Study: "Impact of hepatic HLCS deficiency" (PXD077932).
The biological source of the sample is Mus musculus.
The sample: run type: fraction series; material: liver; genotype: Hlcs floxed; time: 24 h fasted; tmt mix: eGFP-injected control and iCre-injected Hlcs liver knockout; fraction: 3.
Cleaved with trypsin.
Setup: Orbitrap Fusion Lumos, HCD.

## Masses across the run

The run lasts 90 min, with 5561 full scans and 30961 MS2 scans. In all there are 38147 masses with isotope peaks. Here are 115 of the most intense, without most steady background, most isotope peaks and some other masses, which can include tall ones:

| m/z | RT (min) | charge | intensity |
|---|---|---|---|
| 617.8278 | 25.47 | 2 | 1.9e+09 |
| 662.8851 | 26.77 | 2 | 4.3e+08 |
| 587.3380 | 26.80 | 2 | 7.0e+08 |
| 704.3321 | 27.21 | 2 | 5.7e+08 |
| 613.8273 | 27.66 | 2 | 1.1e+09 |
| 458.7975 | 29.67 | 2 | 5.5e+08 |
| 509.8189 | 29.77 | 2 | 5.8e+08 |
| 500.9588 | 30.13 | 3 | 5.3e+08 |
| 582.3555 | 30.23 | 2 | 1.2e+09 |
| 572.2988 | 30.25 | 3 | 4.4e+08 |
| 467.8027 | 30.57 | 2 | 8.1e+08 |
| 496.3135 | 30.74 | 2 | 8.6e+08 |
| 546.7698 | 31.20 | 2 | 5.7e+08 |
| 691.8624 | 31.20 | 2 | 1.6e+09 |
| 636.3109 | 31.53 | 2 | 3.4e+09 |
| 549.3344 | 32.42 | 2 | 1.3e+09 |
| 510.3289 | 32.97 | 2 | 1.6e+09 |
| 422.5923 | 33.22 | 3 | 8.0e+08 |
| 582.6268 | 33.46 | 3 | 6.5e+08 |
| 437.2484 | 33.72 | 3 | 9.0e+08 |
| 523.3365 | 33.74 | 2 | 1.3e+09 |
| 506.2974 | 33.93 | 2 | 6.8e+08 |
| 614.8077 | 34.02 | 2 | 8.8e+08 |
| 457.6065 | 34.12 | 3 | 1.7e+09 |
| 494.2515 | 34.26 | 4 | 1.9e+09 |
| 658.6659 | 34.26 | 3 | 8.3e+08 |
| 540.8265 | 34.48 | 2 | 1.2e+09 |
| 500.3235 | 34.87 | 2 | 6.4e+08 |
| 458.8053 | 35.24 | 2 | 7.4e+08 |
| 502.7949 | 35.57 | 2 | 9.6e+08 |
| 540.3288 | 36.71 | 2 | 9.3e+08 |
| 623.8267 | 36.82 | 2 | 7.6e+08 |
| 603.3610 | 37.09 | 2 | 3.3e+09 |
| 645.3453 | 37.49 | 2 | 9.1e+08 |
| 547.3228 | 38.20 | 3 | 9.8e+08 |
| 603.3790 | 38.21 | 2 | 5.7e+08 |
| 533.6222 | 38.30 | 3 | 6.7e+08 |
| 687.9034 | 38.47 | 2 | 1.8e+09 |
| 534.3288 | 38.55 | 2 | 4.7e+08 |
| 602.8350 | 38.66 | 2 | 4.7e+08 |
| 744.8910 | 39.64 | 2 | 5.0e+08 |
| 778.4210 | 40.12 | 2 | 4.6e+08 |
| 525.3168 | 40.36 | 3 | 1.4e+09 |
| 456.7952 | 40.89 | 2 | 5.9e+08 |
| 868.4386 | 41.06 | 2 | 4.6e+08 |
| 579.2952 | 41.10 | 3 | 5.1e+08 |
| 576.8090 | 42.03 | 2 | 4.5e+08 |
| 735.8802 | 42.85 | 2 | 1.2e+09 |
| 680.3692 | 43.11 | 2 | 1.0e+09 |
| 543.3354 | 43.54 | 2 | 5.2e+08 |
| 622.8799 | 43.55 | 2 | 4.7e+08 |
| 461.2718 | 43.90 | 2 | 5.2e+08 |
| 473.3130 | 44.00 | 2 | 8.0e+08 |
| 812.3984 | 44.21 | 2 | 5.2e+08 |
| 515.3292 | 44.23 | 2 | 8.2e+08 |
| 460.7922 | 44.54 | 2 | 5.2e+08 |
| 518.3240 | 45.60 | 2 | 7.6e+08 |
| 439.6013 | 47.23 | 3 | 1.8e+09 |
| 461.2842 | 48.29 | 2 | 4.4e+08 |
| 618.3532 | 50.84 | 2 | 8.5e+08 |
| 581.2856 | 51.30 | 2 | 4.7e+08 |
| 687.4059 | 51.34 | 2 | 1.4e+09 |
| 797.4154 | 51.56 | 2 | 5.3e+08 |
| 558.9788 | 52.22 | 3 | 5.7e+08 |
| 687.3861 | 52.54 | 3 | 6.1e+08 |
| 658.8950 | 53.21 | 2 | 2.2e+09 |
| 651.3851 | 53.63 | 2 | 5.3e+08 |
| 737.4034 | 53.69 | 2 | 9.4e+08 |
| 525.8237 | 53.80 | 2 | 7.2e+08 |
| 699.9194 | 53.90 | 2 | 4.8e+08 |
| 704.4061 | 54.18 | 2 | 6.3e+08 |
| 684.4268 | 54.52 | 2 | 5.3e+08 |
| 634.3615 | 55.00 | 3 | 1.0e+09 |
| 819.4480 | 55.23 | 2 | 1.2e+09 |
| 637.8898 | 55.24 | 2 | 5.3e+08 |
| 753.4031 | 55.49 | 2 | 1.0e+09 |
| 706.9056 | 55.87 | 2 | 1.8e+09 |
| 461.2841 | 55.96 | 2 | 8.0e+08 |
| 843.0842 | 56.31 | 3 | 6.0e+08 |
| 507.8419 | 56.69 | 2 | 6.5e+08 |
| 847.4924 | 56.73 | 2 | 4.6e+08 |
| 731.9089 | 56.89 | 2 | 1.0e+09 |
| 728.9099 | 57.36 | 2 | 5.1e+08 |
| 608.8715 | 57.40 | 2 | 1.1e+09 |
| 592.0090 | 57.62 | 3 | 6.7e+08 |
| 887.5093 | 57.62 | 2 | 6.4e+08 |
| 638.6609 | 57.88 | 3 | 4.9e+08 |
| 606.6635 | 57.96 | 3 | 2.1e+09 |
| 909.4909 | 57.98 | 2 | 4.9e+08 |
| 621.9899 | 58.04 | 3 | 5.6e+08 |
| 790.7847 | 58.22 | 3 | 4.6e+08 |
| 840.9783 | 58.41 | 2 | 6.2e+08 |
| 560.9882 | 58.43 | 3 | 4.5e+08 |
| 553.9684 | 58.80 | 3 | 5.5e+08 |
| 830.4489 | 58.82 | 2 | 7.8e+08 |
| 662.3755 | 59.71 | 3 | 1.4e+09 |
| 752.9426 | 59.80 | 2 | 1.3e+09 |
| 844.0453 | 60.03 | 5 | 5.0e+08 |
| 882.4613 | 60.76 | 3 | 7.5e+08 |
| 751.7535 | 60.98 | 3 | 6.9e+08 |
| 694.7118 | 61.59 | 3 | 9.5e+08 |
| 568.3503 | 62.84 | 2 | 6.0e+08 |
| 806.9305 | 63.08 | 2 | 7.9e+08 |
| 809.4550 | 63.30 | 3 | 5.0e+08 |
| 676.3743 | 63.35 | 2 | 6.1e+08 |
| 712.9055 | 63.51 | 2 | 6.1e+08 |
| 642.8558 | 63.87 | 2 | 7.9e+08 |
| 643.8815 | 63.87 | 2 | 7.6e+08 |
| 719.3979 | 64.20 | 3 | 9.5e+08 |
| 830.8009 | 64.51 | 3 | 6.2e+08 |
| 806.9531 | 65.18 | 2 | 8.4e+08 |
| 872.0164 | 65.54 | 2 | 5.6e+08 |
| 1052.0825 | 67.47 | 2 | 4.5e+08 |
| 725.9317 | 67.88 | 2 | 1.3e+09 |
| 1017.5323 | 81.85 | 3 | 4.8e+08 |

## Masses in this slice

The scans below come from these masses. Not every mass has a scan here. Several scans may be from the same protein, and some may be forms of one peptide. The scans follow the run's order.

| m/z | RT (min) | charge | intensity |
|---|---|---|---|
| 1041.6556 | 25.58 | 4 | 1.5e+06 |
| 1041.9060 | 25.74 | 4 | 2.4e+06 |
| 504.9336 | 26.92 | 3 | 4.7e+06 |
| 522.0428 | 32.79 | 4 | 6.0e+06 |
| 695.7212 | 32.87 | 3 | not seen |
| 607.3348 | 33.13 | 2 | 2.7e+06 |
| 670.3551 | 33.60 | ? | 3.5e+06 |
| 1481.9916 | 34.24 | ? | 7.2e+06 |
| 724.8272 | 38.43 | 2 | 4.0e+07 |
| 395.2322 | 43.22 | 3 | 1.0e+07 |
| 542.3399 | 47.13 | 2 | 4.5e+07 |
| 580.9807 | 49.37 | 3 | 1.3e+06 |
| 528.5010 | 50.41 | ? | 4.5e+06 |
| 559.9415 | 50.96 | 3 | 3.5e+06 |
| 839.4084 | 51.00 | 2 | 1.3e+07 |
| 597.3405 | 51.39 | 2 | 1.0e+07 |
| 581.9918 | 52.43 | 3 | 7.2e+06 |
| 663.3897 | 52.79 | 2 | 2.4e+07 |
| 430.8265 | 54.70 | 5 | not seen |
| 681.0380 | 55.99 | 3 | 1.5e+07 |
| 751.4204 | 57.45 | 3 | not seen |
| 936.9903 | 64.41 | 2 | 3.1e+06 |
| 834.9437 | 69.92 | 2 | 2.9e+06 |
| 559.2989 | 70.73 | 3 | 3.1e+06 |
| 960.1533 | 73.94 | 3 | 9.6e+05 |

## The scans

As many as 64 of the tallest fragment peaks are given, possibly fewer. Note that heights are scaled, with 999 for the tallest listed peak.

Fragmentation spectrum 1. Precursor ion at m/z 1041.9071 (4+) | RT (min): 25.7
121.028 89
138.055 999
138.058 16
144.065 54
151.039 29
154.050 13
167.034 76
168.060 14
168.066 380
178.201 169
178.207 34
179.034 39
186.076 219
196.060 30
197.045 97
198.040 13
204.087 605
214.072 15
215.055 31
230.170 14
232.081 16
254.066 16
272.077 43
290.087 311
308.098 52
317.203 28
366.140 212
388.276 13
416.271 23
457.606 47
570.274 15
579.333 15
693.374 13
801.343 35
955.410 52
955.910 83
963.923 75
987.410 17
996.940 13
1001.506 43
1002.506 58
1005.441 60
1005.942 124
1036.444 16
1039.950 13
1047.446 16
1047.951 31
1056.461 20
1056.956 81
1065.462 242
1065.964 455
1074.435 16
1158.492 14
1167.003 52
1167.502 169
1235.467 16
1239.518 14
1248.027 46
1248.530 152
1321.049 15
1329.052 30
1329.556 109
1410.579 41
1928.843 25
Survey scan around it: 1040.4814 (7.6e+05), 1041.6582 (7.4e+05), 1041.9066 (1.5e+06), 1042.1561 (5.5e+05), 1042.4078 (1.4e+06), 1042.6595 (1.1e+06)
Call: (tmt)-SVYN(HexNAc4Hex5NeuGc2)C(cam)SGEAC(cam)SGHNR selected as M+1, 0.90
Protein: Alpha-N-acetylglucosaminidase (Naglu, O88325)
Peak identities: y(5) (570.274) | y(7) (801.343) | y(9) (987.410) | y(10) (1074.435) | b(1) (317.203) | b(2) (416.271) | b(3) (579.333) | b(4) (693.374) | a(2) (388.276) | oxonium HexNAc fragment (138.055) | oxonium HexNAc fragment (144.065) | oxonium HexNAc-2H2O (168.066) | oxonium HexNAc-H2O (186.076) | oxonium HexNAc (204.087) | oxonium NeuGc-H2O (290.087) | oxonium NeuGc (308.098) | oxonium HexHexNAc (366.140) | Y0²⁺ (963.923) | Y1²⁺ (1065.462) | Y2²⁺ (1167.003) | Y3²⁺ (1248.027) | Y4²⁺ (1329.052) | intact tag (230.170) | Y1²⁺+i (1065.964) | Y2²⁺+i (1167.502) | Y3²⁺+i (1248.530) | Y4²⁺+i (1329.556)

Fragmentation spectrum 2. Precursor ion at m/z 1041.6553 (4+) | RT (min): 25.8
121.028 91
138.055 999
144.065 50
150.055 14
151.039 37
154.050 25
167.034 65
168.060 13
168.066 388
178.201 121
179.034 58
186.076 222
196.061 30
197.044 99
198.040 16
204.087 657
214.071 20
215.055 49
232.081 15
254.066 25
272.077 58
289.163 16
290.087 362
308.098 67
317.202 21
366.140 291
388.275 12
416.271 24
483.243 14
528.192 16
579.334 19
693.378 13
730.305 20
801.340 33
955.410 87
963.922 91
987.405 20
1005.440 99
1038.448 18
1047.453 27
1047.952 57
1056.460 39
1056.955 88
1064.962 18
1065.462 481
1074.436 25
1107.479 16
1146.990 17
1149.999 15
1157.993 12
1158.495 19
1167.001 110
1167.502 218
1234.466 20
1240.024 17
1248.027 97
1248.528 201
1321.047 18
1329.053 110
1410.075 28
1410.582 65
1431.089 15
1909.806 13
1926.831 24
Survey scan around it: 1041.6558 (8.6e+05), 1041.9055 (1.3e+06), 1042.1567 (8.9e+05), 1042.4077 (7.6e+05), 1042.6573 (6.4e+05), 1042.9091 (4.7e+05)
Call: (tmt)-SVYN(HexNAc4Hex5NeuGc2)C(cam)SGEAC(cam)SGHNR, 0.90
Protein: Alpha-N-acetylglucosaminidase (Naglu, O88325)
Peak identities: y(2) (289.163) | y(4) (483.243) | y(6) (730.305) | y(7) (801.340) | y(9) (987.405) | y(10) (1074.436) | y(11) (1234.466) | b(1) (317.202) | b(2) (416.271) | b(3) (579.334) | b(4) (693.378) | a(2) (388.275) | oxonium HexNAc fragment (138.055) | oxonium HexNAc fragment (144.065) | oxonium HexNAc-2H2O (168.066) | oxonium HexNAc-H2O (186.076) | oxonium HexNAc (204.087) | oxonium NeuGc-H2O (290.087) | oxonium NeuGc (308.098) | oxonium HexHexNAc (366.140) | oxonium Hex2HexNAc (528.192) | Y0²⁺ (963.922) | Y1²⁺ (1065.462) | Y2²⁺ (1167.001) | Y3²⁺ (1248.027) | Y4²⁺ (1329.053) | Y5²⁺ (1410.075) | Y0 (1926.831) | Y2²⁺+i (1167.502) | Y3²⁺+i (1248.528) | Y5²⁺+i (1410.582)

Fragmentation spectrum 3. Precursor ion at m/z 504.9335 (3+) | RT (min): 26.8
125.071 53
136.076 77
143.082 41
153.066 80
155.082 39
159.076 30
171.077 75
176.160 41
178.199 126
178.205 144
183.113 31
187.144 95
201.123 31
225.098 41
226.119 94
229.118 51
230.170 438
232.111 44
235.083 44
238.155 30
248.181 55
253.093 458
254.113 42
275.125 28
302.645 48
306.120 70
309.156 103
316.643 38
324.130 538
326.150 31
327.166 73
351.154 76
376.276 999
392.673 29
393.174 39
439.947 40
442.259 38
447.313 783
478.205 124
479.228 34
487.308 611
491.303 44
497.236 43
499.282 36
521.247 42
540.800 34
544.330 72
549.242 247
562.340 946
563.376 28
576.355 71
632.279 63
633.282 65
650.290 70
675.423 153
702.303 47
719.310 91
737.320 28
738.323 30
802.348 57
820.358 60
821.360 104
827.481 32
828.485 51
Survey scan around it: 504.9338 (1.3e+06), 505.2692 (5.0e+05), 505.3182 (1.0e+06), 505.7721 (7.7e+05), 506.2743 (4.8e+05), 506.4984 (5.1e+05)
Call: no reliable match

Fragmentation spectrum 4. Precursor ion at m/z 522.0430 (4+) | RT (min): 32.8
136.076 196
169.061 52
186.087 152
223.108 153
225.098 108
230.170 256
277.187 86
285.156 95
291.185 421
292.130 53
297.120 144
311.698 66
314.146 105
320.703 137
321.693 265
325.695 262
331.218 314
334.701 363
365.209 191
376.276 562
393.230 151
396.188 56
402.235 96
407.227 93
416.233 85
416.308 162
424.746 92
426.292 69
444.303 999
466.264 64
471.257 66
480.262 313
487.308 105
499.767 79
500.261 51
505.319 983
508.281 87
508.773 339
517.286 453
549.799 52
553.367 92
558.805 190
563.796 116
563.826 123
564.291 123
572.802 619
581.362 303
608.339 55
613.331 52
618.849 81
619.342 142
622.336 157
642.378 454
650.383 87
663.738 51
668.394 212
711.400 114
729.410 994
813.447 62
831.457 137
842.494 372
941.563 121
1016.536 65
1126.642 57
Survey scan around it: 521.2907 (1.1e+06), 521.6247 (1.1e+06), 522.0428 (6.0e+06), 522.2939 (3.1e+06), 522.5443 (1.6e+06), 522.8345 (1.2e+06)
Call: (tmt)-TIHSYQGQVISHEK(tmt), 0.99
Protein: Melanoma inhibitory activity protein 2 (Mia2, Q91ZV0)
Peak identities: y(1) (376.276) | y(2) (505.319) | y(3) (642.378) | y(3)²⁺ (321.693) | y(4) (729.410) | y(4)²⁺ (365.209) | y(5) (842.494) | y(6) (941.563) | y(8) (1126.642) | y(8)²⁺ (563.826) | b(1) (331.218) | b(2) (444.303) | b(3) (581.362) | b(3)²⁺ (291.185) | b(4) (668.394) | b(4)²⁺ (334.701) | b(5) (831.457) | b(5)²⁺ (416.233) | b(6)²⁺ (480.262) | b(7) (1016.536) | b(7)²⁺ (508.773) | b(8)²⁺ (572.802) | b(9)²⁺ (622.336) | y(2)-H2O (487.308) | y(4)-H2O (711.400) | y(9)-H2O²⁺ (618.849) | y(9)-NH3²⁺ (619.342) | b(2)-H2O (426.292) | b(4)-H2O (650.383) | b(4)-H2O²⁺ (325.695) | b(5)-H2O (813.447) | b(5)-H2O²⁺ (407.227) | b(6)-H2O²⁺ (471.257) | b(7)-H2O²⁺ (499.767) | b(7)-NH3²⁺ (500.261) | b(8)-H2O²⁺ (563.796) | b(8)-NH3²⁺ (564.291) | b(9)-H2O²⁺ (613.331) | a(2) (416.308) | a(3) (553.367) | internal QG (186.087) | internal HS (225.098) | internal GQV (285.156) | internal YQ (292.130) | internal QGQ (314.146) | imm Y (136.076) | intact tag (230.170)

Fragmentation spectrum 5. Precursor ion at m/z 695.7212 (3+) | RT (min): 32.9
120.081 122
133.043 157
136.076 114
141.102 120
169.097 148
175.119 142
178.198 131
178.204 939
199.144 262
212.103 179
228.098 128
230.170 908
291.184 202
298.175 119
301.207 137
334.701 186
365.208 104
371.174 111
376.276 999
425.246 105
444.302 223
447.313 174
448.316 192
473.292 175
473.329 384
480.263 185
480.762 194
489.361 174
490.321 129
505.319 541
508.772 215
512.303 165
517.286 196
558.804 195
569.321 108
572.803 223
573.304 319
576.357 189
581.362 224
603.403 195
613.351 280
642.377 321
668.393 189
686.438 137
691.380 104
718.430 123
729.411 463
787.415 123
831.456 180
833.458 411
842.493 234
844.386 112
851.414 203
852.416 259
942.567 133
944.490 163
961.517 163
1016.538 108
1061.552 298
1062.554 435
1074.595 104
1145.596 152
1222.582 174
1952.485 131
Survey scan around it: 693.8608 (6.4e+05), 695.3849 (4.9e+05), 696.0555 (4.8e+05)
Same neutral mass as scan 4, at another charge and at about the same time. The peaks in common include scan 4's b(7)²⁺, b(8)²⁺, y(1), y(2), y(3), y(4), y(4)²⁺ and y(5).
Call: (tmt)-TIHSYQGQVISHEK(tmt), 0.99
Protein: Melanoma inhibitory activity protein 2 (Mia2, Q91ZV0)
Peak identities: y(1) (376.276) | y(2) (505.319) | y(3) (642.377) | y(4) (729.411) | y(4)²⁺ (365.208) | y(5) (842.493) | b(2) (444.302) | b(3) (581.362) | b(3)²⁺ (291.184) | b(4) (668.393) | b(4)²⁺ (334.701) | b(5) (831.456) | b(6)²⁺ (480.263) | b(7) (1016.538) | b(7)²⁺ (508.772) | b(8)²⁺ (572.803) | imm Y (136.076) | intact tag (230.170) | b(6)²⁺+i (480.762)

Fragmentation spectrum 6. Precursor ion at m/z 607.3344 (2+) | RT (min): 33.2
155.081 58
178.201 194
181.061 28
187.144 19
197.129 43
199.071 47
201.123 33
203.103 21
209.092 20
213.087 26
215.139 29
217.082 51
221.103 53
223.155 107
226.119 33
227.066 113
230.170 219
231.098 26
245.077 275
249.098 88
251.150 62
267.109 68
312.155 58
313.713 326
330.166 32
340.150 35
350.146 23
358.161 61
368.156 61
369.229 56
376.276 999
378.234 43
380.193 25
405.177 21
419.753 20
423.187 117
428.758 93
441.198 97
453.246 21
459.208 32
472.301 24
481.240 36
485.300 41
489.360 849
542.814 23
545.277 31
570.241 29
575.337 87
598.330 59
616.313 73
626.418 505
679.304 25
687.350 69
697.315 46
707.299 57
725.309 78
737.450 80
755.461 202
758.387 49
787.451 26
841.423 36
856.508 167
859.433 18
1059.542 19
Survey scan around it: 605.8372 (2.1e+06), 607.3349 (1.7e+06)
Call: EDLTEHIK(tmt), 0.99
Protein: Melanoma inhibitory activity protein 2 (Mia2, Q91ZV0)
Peak identities: y(1) (376.276) | y(2) (489.360) | y(3) (626.418) | y(4) (755.461) | y(4)²⁺ (378.234) | y(5) (856.508) | y(5)²⁺ (428.758) | y(6)²⁺ (485.300) | y(7)²⁺ (542.814) | b(2) (245.077) | b(3) (358.161) | b(4) (459.208) | b(6) (725.309) | y(4)-H2O (737.450) | y(4)-H2O²⁺ (369.229) | y(5)-H2O²⁺ (419.753) | b(2)-H2O (227.066) | b(3)-H2O (340.150) | b(4)-H2O (441.198) | b(5)-H2O (570.241) | b(6)-H2O (707.299) | a(2) (217.082) | a(3) (330.166) | a(6) (697.315) | precursor-H2O²⁺ (598.330) | internal LT-CO (187.144) | internal LT-H2O (197.129) | internal TE-CO (203.103) | internal TE-H2O (213.087) | internal LT (215.139) | internal HI-CO (223.155) | internal TE (231.098) | internal EH-H2O (249.098) | internal HI (251.150) | internal EH (267.109) | internal TEH-H2O (350.146) | internal TEH (368.156) | internal EHI (380.193) | internal LTEH (481.240) | intact tag (230.170)

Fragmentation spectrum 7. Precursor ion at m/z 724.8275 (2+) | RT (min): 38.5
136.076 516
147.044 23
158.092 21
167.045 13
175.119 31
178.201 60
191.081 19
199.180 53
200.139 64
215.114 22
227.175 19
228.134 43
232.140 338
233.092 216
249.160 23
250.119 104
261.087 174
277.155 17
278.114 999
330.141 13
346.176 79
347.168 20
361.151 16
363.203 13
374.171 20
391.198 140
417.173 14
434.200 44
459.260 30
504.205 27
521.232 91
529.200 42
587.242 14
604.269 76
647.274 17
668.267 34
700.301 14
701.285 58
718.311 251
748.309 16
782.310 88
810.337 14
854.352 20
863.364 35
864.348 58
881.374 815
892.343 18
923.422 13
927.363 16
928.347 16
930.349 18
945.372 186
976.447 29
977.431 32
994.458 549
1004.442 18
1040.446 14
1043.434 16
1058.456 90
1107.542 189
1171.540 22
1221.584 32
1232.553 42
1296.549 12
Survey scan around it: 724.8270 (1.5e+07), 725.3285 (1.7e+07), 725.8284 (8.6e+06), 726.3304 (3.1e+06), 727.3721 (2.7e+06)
Call: YNIIYNM(ox)SSDGR, 0.99
Protein: Cytochrome P450 4A14 (Cyp4a14, O35728)
Peak identities: y(1) (175.119) | y(2) (232.140) | y(3) (347.168) | y(4) (434.200) | y(5) (521.232) | y(6) (668.267) | y(7) (782.310) | y(8) (945.372) | y(9) (1058.456) | y(10) (1171.540) | b(2) (278.114) | b(3) (391.198) | y(1)-NH3 (158.092) | y(2)-NH3 (215.114) | y(3)-NH3 (330.141) | y(4)-NH3 (417.173) | y(5)-NH3 (504.205) | y(6)-CH4SO (604.269) | y(7)-CH4SO (718.311) | y(8)-CH4SO (881.374) | y(8)-H2O (927.363) | y(8)-NH3 (928.347) | y(9)-CH4SO (994.458) | y(9)-H2O (1040.446) | y(10)-CH4SO (1107.542) | y(11)-CH4SO (1221.584) | b(2)-NH3 (261.087) | b(3)-NH3 (374.171) | a(2) (250.119) | a(3) (363.203) | internal II-CO (199.180) | internal NI-CO (200.139) | internal II (227.175) | internal NI (228.134) | internal IY-CO (249.160) | internal IY (277.155) | imm Y (136.076)

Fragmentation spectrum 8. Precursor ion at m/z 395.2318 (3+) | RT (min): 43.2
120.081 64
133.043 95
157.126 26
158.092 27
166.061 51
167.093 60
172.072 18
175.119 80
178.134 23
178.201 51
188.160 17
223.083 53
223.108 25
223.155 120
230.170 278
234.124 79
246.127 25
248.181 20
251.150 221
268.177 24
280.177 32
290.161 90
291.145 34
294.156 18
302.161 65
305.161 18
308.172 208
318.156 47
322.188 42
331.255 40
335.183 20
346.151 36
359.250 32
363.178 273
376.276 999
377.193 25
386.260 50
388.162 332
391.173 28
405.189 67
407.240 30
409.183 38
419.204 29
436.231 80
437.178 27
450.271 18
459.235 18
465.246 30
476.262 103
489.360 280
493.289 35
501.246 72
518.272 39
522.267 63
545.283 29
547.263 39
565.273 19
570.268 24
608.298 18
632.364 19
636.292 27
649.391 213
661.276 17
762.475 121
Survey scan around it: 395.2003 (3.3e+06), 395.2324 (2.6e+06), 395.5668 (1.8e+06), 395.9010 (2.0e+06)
Call: NGIHLC(cam)LK(tmt), 0.99
Protein: Cytochrome P450 4A14 (Cyp4a14, O35728)
Peak identities: y(1) (376.276) | y(2) (489.360) | y(3) (649.391) | y(4) (762.475) | y(5)²⁺ (450.271) | b(2) (172.072) | y(1)-NH3 (359.250) | y(3)-NH3 (632.364) | b(4)-NH3 (405.189) | b(5)-NH3 (518.272) | internal GIH (308.172) | imm C(cam) (133.043) | intact tag (230.170)

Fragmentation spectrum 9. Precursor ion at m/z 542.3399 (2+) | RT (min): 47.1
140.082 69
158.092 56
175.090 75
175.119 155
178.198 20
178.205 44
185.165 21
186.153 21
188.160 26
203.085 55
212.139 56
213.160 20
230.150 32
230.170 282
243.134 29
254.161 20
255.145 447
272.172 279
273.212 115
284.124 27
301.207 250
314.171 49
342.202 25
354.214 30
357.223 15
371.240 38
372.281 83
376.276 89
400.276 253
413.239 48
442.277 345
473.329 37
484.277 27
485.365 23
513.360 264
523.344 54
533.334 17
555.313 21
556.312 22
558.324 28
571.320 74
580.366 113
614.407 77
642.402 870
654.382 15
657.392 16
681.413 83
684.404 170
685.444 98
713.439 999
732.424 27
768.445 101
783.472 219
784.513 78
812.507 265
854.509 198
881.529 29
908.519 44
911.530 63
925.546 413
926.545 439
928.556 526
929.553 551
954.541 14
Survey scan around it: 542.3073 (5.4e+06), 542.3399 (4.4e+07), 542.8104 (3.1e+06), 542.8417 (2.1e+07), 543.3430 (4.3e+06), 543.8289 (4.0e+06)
Call: (tmt)-AVLEAVPR, 0.99
Protein: Alpha-N-acetylglucosaminidase (Naglu, O88325)
Peak identities: y(1) (175.119) | y(2) (272.172) | y(3) (371.240) | y(4) (442.277) | y(5) (571.320) | y(6) (684.404) | y(7) (783.472) | b(1) (301.207) | b(2) (400.276) | b(3) (513.360) | b(4) (642.402) | b(5) (713.439) | b(6) (812.507) | y(1)-NH3 (158.092) | y(2)-H2O (254.161) | y(2)-NH3 (255.145) | y(3)-NH3 (354.214) | a(1) (273.212) | a(2) (372.281) | a(3) (485.365) | a(4) (614.407) | a(5) (685.444) | a(6) (784.513) | precursor-H2O²⁺ (533.334) | internal VL-CO (185.165) | internal VL (213.160) | internal LE (243.134) | internal LEA (314.171) | internal VLE (342.202) | internal VLEA (413.239) | intact tag (230.170)

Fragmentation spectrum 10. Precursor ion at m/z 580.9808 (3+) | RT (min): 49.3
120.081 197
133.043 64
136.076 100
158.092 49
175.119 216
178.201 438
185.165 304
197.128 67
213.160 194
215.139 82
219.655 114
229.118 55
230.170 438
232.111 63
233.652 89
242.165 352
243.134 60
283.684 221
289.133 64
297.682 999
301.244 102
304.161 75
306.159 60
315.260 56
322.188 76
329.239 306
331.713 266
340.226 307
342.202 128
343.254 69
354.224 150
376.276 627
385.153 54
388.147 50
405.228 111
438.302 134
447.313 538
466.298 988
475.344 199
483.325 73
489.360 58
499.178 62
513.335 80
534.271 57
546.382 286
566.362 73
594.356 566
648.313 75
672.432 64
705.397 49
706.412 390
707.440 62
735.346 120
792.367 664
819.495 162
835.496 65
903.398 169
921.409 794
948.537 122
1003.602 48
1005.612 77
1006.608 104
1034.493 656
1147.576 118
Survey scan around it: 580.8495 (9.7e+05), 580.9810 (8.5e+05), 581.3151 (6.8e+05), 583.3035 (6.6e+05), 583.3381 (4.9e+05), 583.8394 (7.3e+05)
Call: (tmt)-VHQILEGSNEVMR, 0.99
Protein: Isobutyryl-CoA dehydrogenase, mitochondrial (Acad8, Q9D7B6)
Peak identities: y(1) (175.119) | y(2) (306.159) | y(3) (405.228) | y(4) (534.271) | y(5) (648.313) | y(6) (735.346) | y(7) (792.367) | y(8) (921.409) | y(9) (1034.493) | y(10) (1147.576) | b(1) (329.239) | b(2) (466.298) | b(2)²⁺ (233.652) | b(3) (594.356) | b(3)²⁺ (297.682) | b(4) (707.440) | b(4)²⁺ (354.224) | y(1)-NH3 (158.092) | y(2)-NH3 (289.133) | y(8)-H2O (903.398) | a(1) (301.244) | a(2) (438.302) | a(3) (566.362) | internal LE-CO (215.139) | internal EV (229.118) | internal LE (243.134) | internal EGSN (388.147) | intact tag (230.170)

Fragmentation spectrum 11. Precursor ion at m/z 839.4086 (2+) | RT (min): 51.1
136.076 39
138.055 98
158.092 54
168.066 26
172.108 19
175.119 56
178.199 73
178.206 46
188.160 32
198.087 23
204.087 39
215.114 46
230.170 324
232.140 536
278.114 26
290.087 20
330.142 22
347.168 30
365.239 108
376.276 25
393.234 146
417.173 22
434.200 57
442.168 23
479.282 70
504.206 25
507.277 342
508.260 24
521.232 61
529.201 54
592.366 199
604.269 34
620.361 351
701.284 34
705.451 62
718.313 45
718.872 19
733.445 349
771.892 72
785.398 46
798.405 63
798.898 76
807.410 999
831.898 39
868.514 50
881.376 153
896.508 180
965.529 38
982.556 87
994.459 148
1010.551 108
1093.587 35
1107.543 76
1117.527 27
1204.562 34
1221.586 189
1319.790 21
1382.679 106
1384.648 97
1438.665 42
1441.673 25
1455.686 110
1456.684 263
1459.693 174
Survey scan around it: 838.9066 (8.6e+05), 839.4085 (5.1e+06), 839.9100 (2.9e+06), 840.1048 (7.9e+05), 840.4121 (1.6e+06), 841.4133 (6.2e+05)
Against scan 7, the neutral mass is about 229.16 Da heavier. Recurring here: scan 7's y(1), y(2), y(3), y(4) and y(5). Shifted by that mass: scan 7's b(2) to 507.277, b(3) to 620.361.
Call: (tmt)-YNIIYNM(ox)SSDGR, 0.99
Protein: Cytochrome P450 4A14 (Cyp4a14, O35728)
Peak identities: y(1) (175.119) | y(2) (232.140) | y(3) (347.168) | y(4) (434.200) | y(5) (521.232) | b(1) (393.234) | b(2) (507.277) | b(3) (620.361) | b(4) (733.445) | b(5) (896.508) | b(6) (1010.551) | y(1)-NH3 (158.092) | y(2)-NH3 (215.114) | y(3)-NH3 (330.142) | y(4)-NH3 (417.173) | y(5)-NH3 (504.206) | y(6)-CH4SO (604.269) | y(7)-CH4SO (718.313) | y(8)-CH4SO (881.376) | y(9)-CH4SO (994.459) | y(10)-CH4SO (1107.543) | y(11)-CH4SO (1221.586) | b(7)-CH4SO (1093.587) | b(10)-CH4SO (1382.679) | a(1) (365.239) | a(2) (479.282) | a(3) (592.366) | a(4) (705.451) | a(5) (868.514) | a(6) (982.556) | precursor-CH4SO²⁺ (807.410) | internal YN (278.114) | imm Y (136.076) | intact tag (230.170)

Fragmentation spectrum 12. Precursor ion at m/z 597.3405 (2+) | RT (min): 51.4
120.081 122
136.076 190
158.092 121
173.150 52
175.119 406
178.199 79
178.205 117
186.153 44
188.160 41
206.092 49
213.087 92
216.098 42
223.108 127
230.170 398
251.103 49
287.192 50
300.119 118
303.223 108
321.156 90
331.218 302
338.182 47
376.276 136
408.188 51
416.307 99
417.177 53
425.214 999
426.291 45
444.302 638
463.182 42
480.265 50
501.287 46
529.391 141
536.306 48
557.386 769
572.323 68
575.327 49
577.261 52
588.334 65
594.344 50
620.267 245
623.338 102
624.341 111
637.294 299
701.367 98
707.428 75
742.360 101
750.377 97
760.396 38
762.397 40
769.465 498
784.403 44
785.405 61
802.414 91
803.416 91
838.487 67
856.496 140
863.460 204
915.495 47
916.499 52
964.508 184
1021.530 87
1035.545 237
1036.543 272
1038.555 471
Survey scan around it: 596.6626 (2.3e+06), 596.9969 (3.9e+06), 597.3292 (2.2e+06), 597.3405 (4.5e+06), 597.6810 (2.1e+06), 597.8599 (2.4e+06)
Call: (tmt)-TLIPDSYR, 0.99
Protein: Aminopeptidase N (Anpep, P97449)
Peak identities: y(1) (175.119) | y(2) (338.182) | y(3) (425.214) | y(5) (637.294) | y(6) (750.377) | y(7) (863.460) | b(1) (331.218) | b(2) (444.302) | b(3) (557.386) | b(5) (769.465) | b(6) (856.496) | y(1)-NH3 (158.092) | y(2)-NH3 (321.156) | y(3)-NH3 (408.188) | y(5)-NH3 (620.267) | b(2)-H2O (426.291) | b(6)-H2O (838.487) | a(1) (303.223) | a(2) (416.307) | a(3) (529.391) | precursor-H2O²⁺ (588.334) | internal PD (213.087) | internal SY-CO (223.108) | internal SY (251.103) | internal PDS (300.119) | internal PDSY (463.182) | imm Y (136.076) | intact tag (230.170)
Probable co-eluting peptide: (tmt)-DVGAETLLHSC(cam)K(tmt), charge 3, m/z 596.66; its peaks: y(1) (376.276) | b(3) (501.287) | y(2) (536.306) | b(4) (572.323) | y(3) (623.338) | b(5) (701.367) | y(4) (760.396) | b(6) (802.414) | b(7) (915.495)

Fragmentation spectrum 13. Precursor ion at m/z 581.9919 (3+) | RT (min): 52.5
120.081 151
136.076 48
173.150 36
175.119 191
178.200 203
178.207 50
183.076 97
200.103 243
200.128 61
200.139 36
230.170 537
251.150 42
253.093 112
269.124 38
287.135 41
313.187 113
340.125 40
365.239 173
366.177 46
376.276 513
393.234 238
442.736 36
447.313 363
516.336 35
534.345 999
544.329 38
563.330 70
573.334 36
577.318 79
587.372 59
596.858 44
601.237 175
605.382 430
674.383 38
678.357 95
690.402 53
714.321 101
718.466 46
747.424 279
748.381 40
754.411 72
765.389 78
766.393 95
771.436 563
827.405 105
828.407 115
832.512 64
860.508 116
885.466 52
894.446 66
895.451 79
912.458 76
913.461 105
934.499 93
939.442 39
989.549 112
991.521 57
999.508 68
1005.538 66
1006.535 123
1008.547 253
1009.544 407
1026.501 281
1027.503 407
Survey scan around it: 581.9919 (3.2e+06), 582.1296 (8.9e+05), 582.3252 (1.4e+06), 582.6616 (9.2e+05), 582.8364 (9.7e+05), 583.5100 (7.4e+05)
Call: AQIIHDSFNLASAK(tmt), 0.99
Protein: Aminopeptidase N (Anpep, P97449)
Peak identities: y(1) (376.276) | y(2) (447.313) | y(3) (534.345) | y(4) (605.382) | y(5) (718.466) | y(6) (832.512) | b(2) (200.103) | b(3) (313.187) | b(5) (563.330) | b(6) (678.357) | b(7) (765.389) | b(8) (912.458) | b(9) (1026.501) | y(3)-H2O (516.336) | y(4)-H2O (587.372) | b(2)-NH3 (183.076) | b(8)-H2O (894.446) | internal HDS (340.125) | internal IHD (366.177) | imm F (120.081) | intact tag (230.170)

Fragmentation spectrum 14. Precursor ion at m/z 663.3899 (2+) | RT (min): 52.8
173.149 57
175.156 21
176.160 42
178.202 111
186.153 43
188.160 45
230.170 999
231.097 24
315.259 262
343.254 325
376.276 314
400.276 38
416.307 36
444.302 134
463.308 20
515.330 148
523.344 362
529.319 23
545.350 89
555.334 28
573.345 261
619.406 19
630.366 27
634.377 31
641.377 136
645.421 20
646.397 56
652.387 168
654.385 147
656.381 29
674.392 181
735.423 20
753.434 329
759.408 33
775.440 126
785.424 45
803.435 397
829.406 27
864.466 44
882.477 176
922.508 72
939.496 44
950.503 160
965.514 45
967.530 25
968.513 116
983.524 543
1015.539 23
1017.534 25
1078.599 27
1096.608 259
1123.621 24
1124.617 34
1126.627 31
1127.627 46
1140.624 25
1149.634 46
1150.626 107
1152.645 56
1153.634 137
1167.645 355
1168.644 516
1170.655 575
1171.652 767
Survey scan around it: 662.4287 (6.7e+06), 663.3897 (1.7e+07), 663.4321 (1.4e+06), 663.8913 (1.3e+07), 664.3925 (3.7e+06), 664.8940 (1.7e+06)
Call: (tmt)-LTETEFK(tmt), 0.99
Protein: Melanoma inhibitory activity protein 2 (Mia2, Q91ZV0)
Peak identities: y(1) (376.276) | y(2) (523.344) | y(3) (652.387) | y(4) (753.434) | y(5) (882.477) | y(6) (983.524) | b(1) (343.254) | b(2) (444.302) | b(3) (573.345) | b(4) (674.392) | b(5) (803.435) | b(6) (950.503) | y(3)-H2O (634.377) | y(4)-H2O (735.423) | y(5)-H2O (864.466) | y(6)-H2O (965.514) | b(3)-H2O (555.334) | b(4)-H2O (656.381) | b(5)-H2O (785.424) | a(1) (315.259) | a(2) (416.307) | a(3) (545.350) | a(4) (646.397) | a(5) (775.440) | a(6) (922.508) | precursor-H2O²⁺ (654.385) | internal TE (231.097) | intact tag (230.170)

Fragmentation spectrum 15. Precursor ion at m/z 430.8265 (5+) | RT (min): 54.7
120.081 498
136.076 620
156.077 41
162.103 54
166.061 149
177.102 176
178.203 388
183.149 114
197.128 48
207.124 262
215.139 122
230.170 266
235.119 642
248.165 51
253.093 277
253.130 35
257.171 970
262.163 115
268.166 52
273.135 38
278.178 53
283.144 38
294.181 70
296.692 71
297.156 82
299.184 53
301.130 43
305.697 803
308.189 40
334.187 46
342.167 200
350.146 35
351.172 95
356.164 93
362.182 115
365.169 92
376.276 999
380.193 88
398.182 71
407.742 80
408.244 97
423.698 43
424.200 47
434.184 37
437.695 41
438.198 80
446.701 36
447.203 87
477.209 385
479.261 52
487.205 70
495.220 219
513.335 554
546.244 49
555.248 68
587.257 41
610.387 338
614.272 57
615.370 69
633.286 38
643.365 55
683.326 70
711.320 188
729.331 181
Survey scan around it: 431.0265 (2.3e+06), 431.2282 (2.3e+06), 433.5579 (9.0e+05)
Call: ELHDPHYFSPIGFPHK(tmt), 0.99
Protein: Clusterin (Clu, Q06890)
Peak identities: y(1) (376.276) | y(2) (513.335) | y(2)²⁺ (257.171) | y(3) (610.387) | y(3)²⁺ (305.697) | y(5)²⁺ (407.742) | b(3) (380.193) | b(4) (495.220) | b(6) (729.331) | b(6)²⁺ (365.169) | b(7)²⁺ (446.701) | b(3)-H2O (362.182) | b(4)-H2O (477.209) | b(6)-H2O (711.320) | b(6)-H2O²⁺ (356.164) | b(7)-H2O²⁺ (437.695) | a(2) (215.139) | internal PH-CO (207.124) | internal PH (235.119) | internal HD (253.093) | internal PIG (268.166) | internal HY-CO (273.135) | internal HY (301.130) | internal HDP (350.146) | internal PHY (398.182) | internal HDPH (487.205) | imm F (120.081) | imm Y (136.076) | intact tag (230.170)

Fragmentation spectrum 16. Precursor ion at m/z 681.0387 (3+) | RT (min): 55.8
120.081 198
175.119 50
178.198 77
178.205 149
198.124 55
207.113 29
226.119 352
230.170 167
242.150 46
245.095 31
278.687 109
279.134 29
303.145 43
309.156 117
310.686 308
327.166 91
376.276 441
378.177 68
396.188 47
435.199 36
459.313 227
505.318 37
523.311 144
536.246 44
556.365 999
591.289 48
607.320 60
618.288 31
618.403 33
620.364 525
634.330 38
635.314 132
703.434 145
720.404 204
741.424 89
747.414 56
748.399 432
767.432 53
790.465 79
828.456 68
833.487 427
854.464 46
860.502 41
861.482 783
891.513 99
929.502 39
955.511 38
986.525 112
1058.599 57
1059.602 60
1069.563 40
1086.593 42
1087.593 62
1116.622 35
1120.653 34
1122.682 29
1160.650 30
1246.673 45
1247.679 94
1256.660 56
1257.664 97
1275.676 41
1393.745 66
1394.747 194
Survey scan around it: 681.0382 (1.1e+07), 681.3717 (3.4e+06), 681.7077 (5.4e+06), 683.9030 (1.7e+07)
Call: YRDTVLLPQTSFPM(ox)K(tmt), 0.99
Protein: Isoleucine--tRNA ligase, mitochondrial (Iars2, Q8BIJ6)
Peak identities: y(1) (376.276) | y(2) (523.311) | y(3) (620.364) | y(3)²⁺ (310.686) | y(4) (767.432) | y(5) (854.464) | y(6) (955.511) | b(3) (435.199) | b(4) (536.246) | b(5) (635.314) | b(6) (748.399) | b(7) (861.482) | b(9) (1086.593) | y(2)-CH4SO (459.313) | y(3)-CH4SO (556.365) | y(3)-CH4SO²⁺ (278.687) | y(4)-CH4SO (703.434) | y(5)-CH4SO (790.465) | y(6)-CH4SO (891.513) | y(8)-CH4SO (1116.622) | b(2)-NH3 (303.145) | b(5)-NH3 (618.288) | b(5)-H2O²⁺ (309.156) | b(9)-NH3 (1069.563) | b(11)-H2O (1256.660) | a(5) (607.320) | a(6) (720.404) | a(7) (833.487) | a(9) (1058.599) | internal PQ-CO (198.124) | internal PQ (226.119) | internal PM(ox) (245.095) | internal PQT (327.166) | imm F (120.081) | intact tag (230.170) | a(9)+i (1059.602)

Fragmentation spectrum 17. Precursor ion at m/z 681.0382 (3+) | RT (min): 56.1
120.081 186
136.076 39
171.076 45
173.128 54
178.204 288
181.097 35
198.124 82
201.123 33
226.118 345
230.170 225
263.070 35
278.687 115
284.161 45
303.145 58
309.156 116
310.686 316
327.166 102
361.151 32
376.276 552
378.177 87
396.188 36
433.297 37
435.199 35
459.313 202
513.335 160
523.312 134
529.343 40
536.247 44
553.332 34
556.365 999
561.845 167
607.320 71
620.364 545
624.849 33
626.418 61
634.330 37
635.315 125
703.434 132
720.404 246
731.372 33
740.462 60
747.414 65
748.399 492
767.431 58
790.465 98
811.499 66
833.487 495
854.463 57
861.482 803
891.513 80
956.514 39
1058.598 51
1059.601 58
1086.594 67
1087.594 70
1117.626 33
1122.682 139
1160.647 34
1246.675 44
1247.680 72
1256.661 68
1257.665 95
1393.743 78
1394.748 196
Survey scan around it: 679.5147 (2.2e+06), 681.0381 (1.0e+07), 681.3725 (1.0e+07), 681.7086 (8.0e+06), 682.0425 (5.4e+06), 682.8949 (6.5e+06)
Same precursor as scan 16 and at about the same time. The peaks in common include that scan's b(7), b(9), y(1), y(2), y(3), y(3)²⁺, y(4) and y(5).
Call: YRDTVLLPQTSFPM(ox)K(tmt), 0.99
Protein: Isoleucine--tRNA ligase, mitochondrial (Iars2, Q8BIJ6)
Peak identities: y(1) (376.276) | y(2) (523.312) | y(3) (620.364) | y(3)²⁺ (310.686) | y(4) (767.431) | y(5) (854.463) | b(3) (435.199) | b(4) (536.247) | b(5) (635.315) | b(6) (748.399) | b(7) (861.482) | b(9) (1086.594) | y(2)-CH4SO (459.313) | y(3)-CH4SO (556.365) | y(3)-CH4SO²⁺ (278.687) | y(4)-CH4SO (703.434) | y(5)-CH4SO (790.465) | y(6)-CH4SO (891.513) | b(2)-NH3 (303.145) | b(5)-H2O²⁺ (309.156) | b(6)-NH3 (731.372) | b(11)-H2O (1256.661) | a(5) (607.320) | a(6) (720.404) | a(7) (833.487) | a(9) (1058.598) | internal TV-CO (173.128) | internal PQ-CO (198.124) | internal TV (201.123) | internal PQ (226.118) | internal PQT (327.166) | imm F (120.081) | imm Y (136.076) | intact tag (230.170) | a(9)+i (1059.601) | b(9)+i (1087.594) | b(11)-H2O+i (1257.665)

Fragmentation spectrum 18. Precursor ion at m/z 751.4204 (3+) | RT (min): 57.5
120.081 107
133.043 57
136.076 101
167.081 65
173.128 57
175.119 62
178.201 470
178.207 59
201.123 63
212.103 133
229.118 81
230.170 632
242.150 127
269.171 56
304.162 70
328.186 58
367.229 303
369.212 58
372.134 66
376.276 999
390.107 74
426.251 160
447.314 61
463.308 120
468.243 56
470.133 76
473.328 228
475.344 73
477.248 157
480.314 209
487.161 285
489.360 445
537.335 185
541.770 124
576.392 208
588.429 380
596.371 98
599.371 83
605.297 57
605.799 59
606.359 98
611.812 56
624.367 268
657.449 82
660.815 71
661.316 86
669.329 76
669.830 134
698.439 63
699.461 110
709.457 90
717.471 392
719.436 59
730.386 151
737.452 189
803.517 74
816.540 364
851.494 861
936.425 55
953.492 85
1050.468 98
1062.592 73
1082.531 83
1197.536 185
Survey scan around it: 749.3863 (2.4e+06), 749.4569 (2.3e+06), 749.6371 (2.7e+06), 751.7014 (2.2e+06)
Call: (tmt)-HIGSINPNC(cam)DVVEVIK(tmt), 0.99
Protein: [Pyruvate dehydrogenase (acetyl-transferring)] kinase isozyme 1, mitochondrial (Pdk1, Q8BFP9)
Peak identities: y(1) (376.276) | y(2) (489.360) | y(3) (588.429) | y(4) (717.471) | y(5) (816.540) | b(1) (367.229) | b(2) (480.314) | b(3) (537.335) | b(3)²⁺ (269.171) | b(4) (624.367) | b(5) (737.452) | b(6) (851.494) | b(6)²⁺ (426.251) | b(8) (1062.592) | b(9)²⁺ (611.812) | b(10)²⁺ (669.329) | y(4)-H2O (699.461) | b(4)-H2O (606.359) | b(5)-H2O (719.436) | b(10)-NH3²⁺ (660.815) | a(4) (596.371) | a(5) (709.457) | internal SI-CO (173.128) | internal SI (201.123) | internal NP (212.103) | internal VE (229.118) | internal VVE (328.186) | internal PNC(cam) (372.134) | internal NC(cam)D (390.107) | internal PNC(cam)D (487.161) | imm C(cam) (133.043) | intact tag (230.170) | b(10)-NH3²⁺+i (661.316)
Probable co-eluting peptide: (tmt)-LGHAETDEQLQNIISK(tmt), charge 3, m/z 752.09; its peaks: y(2) (463.308) | y(3) (576.392) | y(5) (803.517) | b(7) (953.492) | b(8) (1082.531)

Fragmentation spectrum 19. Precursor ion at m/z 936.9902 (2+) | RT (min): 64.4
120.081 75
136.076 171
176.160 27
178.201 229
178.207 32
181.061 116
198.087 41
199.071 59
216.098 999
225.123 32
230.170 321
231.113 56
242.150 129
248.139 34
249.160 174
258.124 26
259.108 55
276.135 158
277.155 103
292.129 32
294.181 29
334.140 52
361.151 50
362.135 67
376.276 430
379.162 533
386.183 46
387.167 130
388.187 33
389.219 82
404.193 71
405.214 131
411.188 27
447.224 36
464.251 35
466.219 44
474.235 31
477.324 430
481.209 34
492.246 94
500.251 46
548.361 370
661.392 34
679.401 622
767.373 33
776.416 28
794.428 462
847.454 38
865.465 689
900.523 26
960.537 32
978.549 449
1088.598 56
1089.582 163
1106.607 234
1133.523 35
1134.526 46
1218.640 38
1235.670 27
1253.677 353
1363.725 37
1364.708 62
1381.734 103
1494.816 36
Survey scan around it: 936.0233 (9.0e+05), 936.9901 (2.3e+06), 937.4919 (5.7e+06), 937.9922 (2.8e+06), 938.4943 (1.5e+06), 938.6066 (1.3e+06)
Call: SQYLQFQLADMATK(tmt), 0.99
Protein: Isobutyryl-CoA dehydrogenase, mitochondrial (Acad8, Q9D7B6)
Peak identities: y(1) (376.276) | y(2) (477.324) | y(3) (548.361) | y(4) (679.401) | y(5) (794.428) | y(6) (865.465) | y(7) (978.549) | y(8) (1106.607) | y(9) (1253.677) | y(10) (1381.734) | y(11) (1494.816) | b(2) (216.098) | b(3) (379.162) | b(4) (492.246) | b(6) (767.373) | y(4)-H2O (661.392) | y(5)-H2O (776.416) | y(6)-H2O (847.454) | y(7)-H2O (960.537) | y(8)-H2O (1088.598) | y(8)-NH3 (1089.582) | y(9)-H2O (1235.670) | y(10)-H2O (1363.725) | y(10)-NH3 (1364.708) | b(2)-H2O (198.087) | b(2)-NH3 (199.071) | b(3)-H2O (361.151) | b(3)-NH3 (362.135) | b(4)-H2O (474.235) | a(4) (464.251) | internal LQ (242.150) | internal QF-CO (248.139) | internal YL-CO (249.160) | internal QF (276.135) | internal YL (277.155) | internal QY (292.129) | internal LQF (389.219) | internal QFQ (404.193) | internal QYL (405.214) | imm F (120.081) | imm Y (136.076) | intact tag (230.170)

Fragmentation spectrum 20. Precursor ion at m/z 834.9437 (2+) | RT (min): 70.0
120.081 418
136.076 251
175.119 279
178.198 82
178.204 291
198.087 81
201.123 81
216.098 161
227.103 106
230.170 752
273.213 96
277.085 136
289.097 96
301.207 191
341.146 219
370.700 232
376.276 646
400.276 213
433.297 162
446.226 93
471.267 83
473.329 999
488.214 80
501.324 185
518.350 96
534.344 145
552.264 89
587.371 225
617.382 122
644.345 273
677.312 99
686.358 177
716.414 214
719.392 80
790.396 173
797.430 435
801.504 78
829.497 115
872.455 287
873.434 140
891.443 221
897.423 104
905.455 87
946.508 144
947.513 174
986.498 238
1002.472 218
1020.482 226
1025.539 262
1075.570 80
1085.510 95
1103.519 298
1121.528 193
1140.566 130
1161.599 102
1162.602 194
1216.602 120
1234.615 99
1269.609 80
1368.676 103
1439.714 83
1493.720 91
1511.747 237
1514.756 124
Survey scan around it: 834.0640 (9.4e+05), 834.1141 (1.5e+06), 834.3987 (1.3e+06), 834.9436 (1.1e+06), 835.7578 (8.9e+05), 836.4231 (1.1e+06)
Call: (tmt)-AVEDLN(deam)NLTFFR, 0.99
Protein: Cytochrome P450 4A14 (Cyp4a14, O35728)
Peak identities: y(1) (175.119) | y(6) (797.430) | y(8) (1025.539) | y(9) (1140.566) | y(10) (1269.609) | y(11) (1368.676) | b(1) (301.207) | b(2) (400.276) | b(4) (644.345) | b(6) (872.455) | b(7) (986.498) | a(1) (273.213) | a(3) (501.324) | imm F (120.081) | intact tag (230.170)

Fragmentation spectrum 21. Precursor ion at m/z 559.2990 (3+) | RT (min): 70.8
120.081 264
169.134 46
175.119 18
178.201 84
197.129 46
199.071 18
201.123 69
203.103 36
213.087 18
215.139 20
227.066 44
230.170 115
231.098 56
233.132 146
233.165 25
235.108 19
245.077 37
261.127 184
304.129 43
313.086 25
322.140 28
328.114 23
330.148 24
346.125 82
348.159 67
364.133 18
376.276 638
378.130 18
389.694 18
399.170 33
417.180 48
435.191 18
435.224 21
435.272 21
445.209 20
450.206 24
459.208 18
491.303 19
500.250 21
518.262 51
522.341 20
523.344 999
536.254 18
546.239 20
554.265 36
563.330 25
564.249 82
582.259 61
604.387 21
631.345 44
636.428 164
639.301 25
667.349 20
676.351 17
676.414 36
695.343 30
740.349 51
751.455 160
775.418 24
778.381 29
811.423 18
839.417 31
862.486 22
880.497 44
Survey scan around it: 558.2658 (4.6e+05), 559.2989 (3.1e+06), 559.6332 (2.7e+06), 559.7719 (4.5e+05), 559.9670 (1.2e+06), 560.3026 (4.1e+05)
Call: M(ox)LSSFLTEDLFK(tmt), 0.99
Protein: Aminopeptidase N (Anpep, P97449)
Peak identities: y(1) (376.276) | y(2) (523.344) | y(3) (636.428) | y(4) (751.455) | y(5) (880.497) | b(2) (261.127) | b(3) (348.159) | b(4) (435.191) | b(5) (582.259) | b(6) (695.343) | y(5)-H2O (862.486) | b(2)-CH4SO (197.129) | b(3)-H2O (330.148) | b(4)-H2O (417.180) | b(5)-CH4SO (518.262) | b(5)-H2O (564.249) | b(6)-CH4SO (631.345) | b(7)-H2O (778.381) | a(2) (233.132) | a(5) (554.265) | a(6) (667.349) | internal LS (201.123) | internal TE-CO (203.103) | internal TE-H2O (213.087) | internal LT (215.139) | internal ED-H2O (227.066) | internal TE (231.098) | internal SF (235.108) | internal ED (245.077) | internal SSF-H2O (304.129) | internal SSF (322.140) | internal TED-H2O (328.114) | internal TED (346.125) | internal LSSF (435.224) | internal LTED (459.208) | imm F (120.081) | intact tag (230.170)

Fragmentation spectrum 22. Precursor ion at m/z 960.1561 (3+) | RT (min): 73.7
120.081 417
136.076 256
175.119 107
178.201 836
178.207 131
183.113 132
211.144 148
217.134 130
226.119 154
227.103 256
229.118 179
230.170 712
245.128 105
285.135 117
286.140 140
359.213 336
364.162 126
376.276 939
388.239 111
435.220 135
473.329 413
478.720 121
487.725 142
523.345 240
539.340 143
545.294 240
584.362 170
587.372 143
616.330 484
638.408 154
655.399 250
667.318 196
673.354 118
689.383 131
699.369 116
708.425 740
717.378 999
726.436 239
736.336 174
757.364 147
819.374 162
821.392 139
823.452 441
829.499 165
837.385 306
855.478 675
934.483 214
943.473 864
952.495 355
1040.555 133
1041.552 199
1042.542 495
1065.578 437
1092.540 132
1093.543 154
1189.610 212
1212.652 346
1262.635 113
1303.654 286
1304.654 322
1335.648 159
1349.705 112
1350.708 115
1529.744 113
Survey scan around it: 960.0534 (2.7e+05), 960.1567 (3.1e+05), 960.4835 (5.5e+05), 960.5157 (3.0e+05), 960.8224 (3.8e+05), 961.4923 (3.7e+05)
Call: (tmt)-EWATPEVFNPEHFLEN(deam)GQFK(tmt), 0.99
Protein: Cytochrome P450 2J5 (Cyp2j5, O54749)
Peak identities: y(1) (376.276) | y(2) (523.345) | y(4) (708.425) | y(5) (823.452) | y(6) (952.495) | y(7) (1065.578) | y(8) (1212.652) | y(9) (1349.705) | b(1) (359.213) | b(2) (545.294) | b(3) (616.330) | b(4) (717.378) | b(6) (943.473) | b(7) (1042.542) | b(8) (1189.610) | b(9) (1303.654) | b(11) (1529.744) | y(6)-H2O (934.483) | b(4)-H2O (699.369) | a(4) (689.383) | internal PE (227.103) | internal EV (229.118) | internal HF (285.135) | internal PEH (364.162) | imm F (120.081) | intact tag (230.170) | b(9)+i (1304.654) | y(9)+i (1350.708)

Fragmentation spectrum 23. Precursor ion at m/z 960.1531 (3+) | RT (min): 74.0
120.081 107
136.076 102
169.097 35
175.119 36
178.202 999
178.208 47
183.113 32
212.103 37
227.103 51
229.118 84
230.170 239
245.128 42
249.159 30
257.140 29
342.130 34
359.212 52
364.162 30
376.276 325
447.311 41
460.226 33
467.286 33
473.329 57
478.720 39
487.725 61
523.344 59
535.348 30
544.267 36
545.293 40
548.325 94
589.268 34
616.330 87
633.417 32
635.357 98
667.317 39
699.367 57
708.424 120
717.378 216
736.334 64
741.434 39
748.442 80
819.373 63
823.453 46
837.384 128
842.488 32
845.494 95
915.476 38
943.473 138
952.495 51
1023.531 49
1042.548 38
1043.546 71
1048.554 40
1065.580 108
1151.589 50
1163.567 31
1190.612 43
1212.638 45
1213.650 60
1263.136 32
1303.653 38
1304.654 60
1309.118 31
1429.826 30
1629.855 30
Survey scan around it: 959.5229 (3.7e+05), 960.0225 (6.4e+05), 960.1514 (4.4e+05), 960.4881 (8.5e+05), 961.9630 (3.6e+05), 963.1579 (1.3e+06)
The same precursor as scan 22 and at about the same time. The peaks in common include that scan's b(9), y(1), y(2), y(4), y(5), y(6), y(7) and y(8).
Call: (tmt)-EWATPEVFNPEHFLEN(deam)GQFK(tmt), 0.99
Protein: Cytochrome P450 2J5 (Cyp2j5, O54749)
Peak identities: y(1) (376.276) | y(2) (523.344) | y(4) (708.424) | y(5) (823.453) | y(6) (952.495) | y(7) (1065.580) | y(8) (1212.638) | b(1) (359.212) | b(2) (545.293) | b(3) (616.330) | b(4) (717.378) | b(6) (943.473) | b(7) (1042.548) | b(9) (1303.653) | y(7)-NH3 (1048.554) | b(4)-H2O (699.367) | a(6) (915.476) | internal PEH (364.162) | imm F (120.081) | intact tag (230.170) | y(8)+i (1213.650) | b(9)+i (1304.654)

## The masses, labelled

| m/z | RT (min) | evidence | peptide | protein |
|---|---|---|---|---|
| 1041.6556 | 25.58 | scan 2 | (tmt)-SVYN(HexNAc4Hex5NeuGc2)C(cam)SGEAC(cam)SGHNR | Naglu |
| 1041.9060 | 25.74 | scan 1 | (tmt)-SVYN(HexNAc4Hex5NeuGc2)C(cam)SGEAC(cam)SGHNR selected as M+1 | Naglu |
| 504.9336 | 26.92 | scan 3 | unassigned | - |
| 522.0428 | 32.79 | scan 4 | (tmt)-TIHSYQGQVISHEK(tmt) | Mia2 |
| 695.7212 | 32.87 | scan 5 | (tmt)-TIHSYQGQVISHEK(tmt) | Mia2 |
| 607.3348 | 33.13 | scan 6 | EDLTEHIK(tmt) | Mia2 |
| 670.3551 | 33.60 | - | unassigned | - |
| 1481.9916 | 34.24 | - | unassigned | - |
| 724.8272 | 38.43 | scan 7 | YNIIYNM(ox)SSDGR | Cyp4a14 |
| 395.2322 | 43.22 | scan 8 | NGIHLC(cam)LK(tmt) | Cyp4a14 |
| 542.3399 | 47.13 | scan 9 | (tmt)-AVLEAVPR | Naglu |
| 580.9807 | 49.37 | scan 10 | (tmt)-VHQILEGSNEVMR | Acad8 |
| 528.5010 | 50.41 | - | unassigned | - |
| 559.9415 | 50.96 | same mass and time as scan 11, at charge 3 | (tmt)-YNIIYNM(ox)SSDGR | Cyp4a14 |
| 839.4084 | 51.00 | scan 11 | (tmt)-YNIIYNM(ox)SSDGR | Cyp4a14 |
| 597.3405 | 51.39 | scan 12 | (tmt)-TLIPDSYR | Anpep |
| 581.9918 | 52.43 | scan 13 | AQIIHDSFNLASAK(tmt) | Anpep |
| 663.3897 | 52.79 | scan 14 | (tmt)-LTETEFK(tmt) | Mia2 |
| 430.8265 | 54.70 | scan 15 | ELHDPHYFSPIGFPHK(tmt) | Clu |
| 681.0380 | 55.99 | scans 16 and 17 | YRDTVLLPQTSFPM(ox)K(tmt) | Iars2 |
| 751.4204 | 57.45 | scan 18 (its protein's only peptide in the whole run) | (tmt)-HIGSINPNC(cam)DVVEVIK(tmt) | Pdk1 (rests on one peptide) |
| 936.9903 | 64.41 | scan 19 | SQYLQFQLADMATK(tmt) | Acad8 |
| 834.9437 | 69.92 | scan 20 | (tmt)-AVEDLN(deam)NLTFFR | Cyp4a14 |
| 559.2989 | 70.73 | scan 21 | M(ox)LSSFLTEDLFK(tmt) | Anpep |
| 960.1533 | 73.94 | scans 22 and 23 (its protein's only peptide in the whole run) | (tmt)-EWATPEVFNPEHFLEN(deam)GQFK(tmt) | Cyp2j5 (rests on one peptide) |

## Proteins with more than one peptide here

- Scans 1, 2 and 9: 2 peptides of Alpha-N-acetylglucosaminidase (Naglu, O88325). These scans cover residues 366-373 and 498-512 of its 739 residues.
- Scans 4, 5, 6 and 14: 3 peptides of Melanoma inhibitory activity protein 2 (Mia2, Q91ZV0). These scans cover residues 943-950, 1040-1053 and 1083-1089 of its 1396 residues.
- Scans 7, 8, 11 and 20: 3 peptides of Cytochrome P450 4A14 (Cyp4a14, O35728). These scans cover residues 217-228, 236-247 and 497-504 of its 507 residues.
- Scans 10 and 19: 2 peptides of Isobutyryl-CoA dehydrogenase, mitochondrial (Acad8, Q9D7B6). These scans cover residues 310-323 and 391-403 of its 413 residues.
- Scans 12, 13 and 21: 3 peptides of Aminopeptidase N (Anpep, P97449). These scans cover residues 79-86, 485-496 and 658-671 of its 966 residues.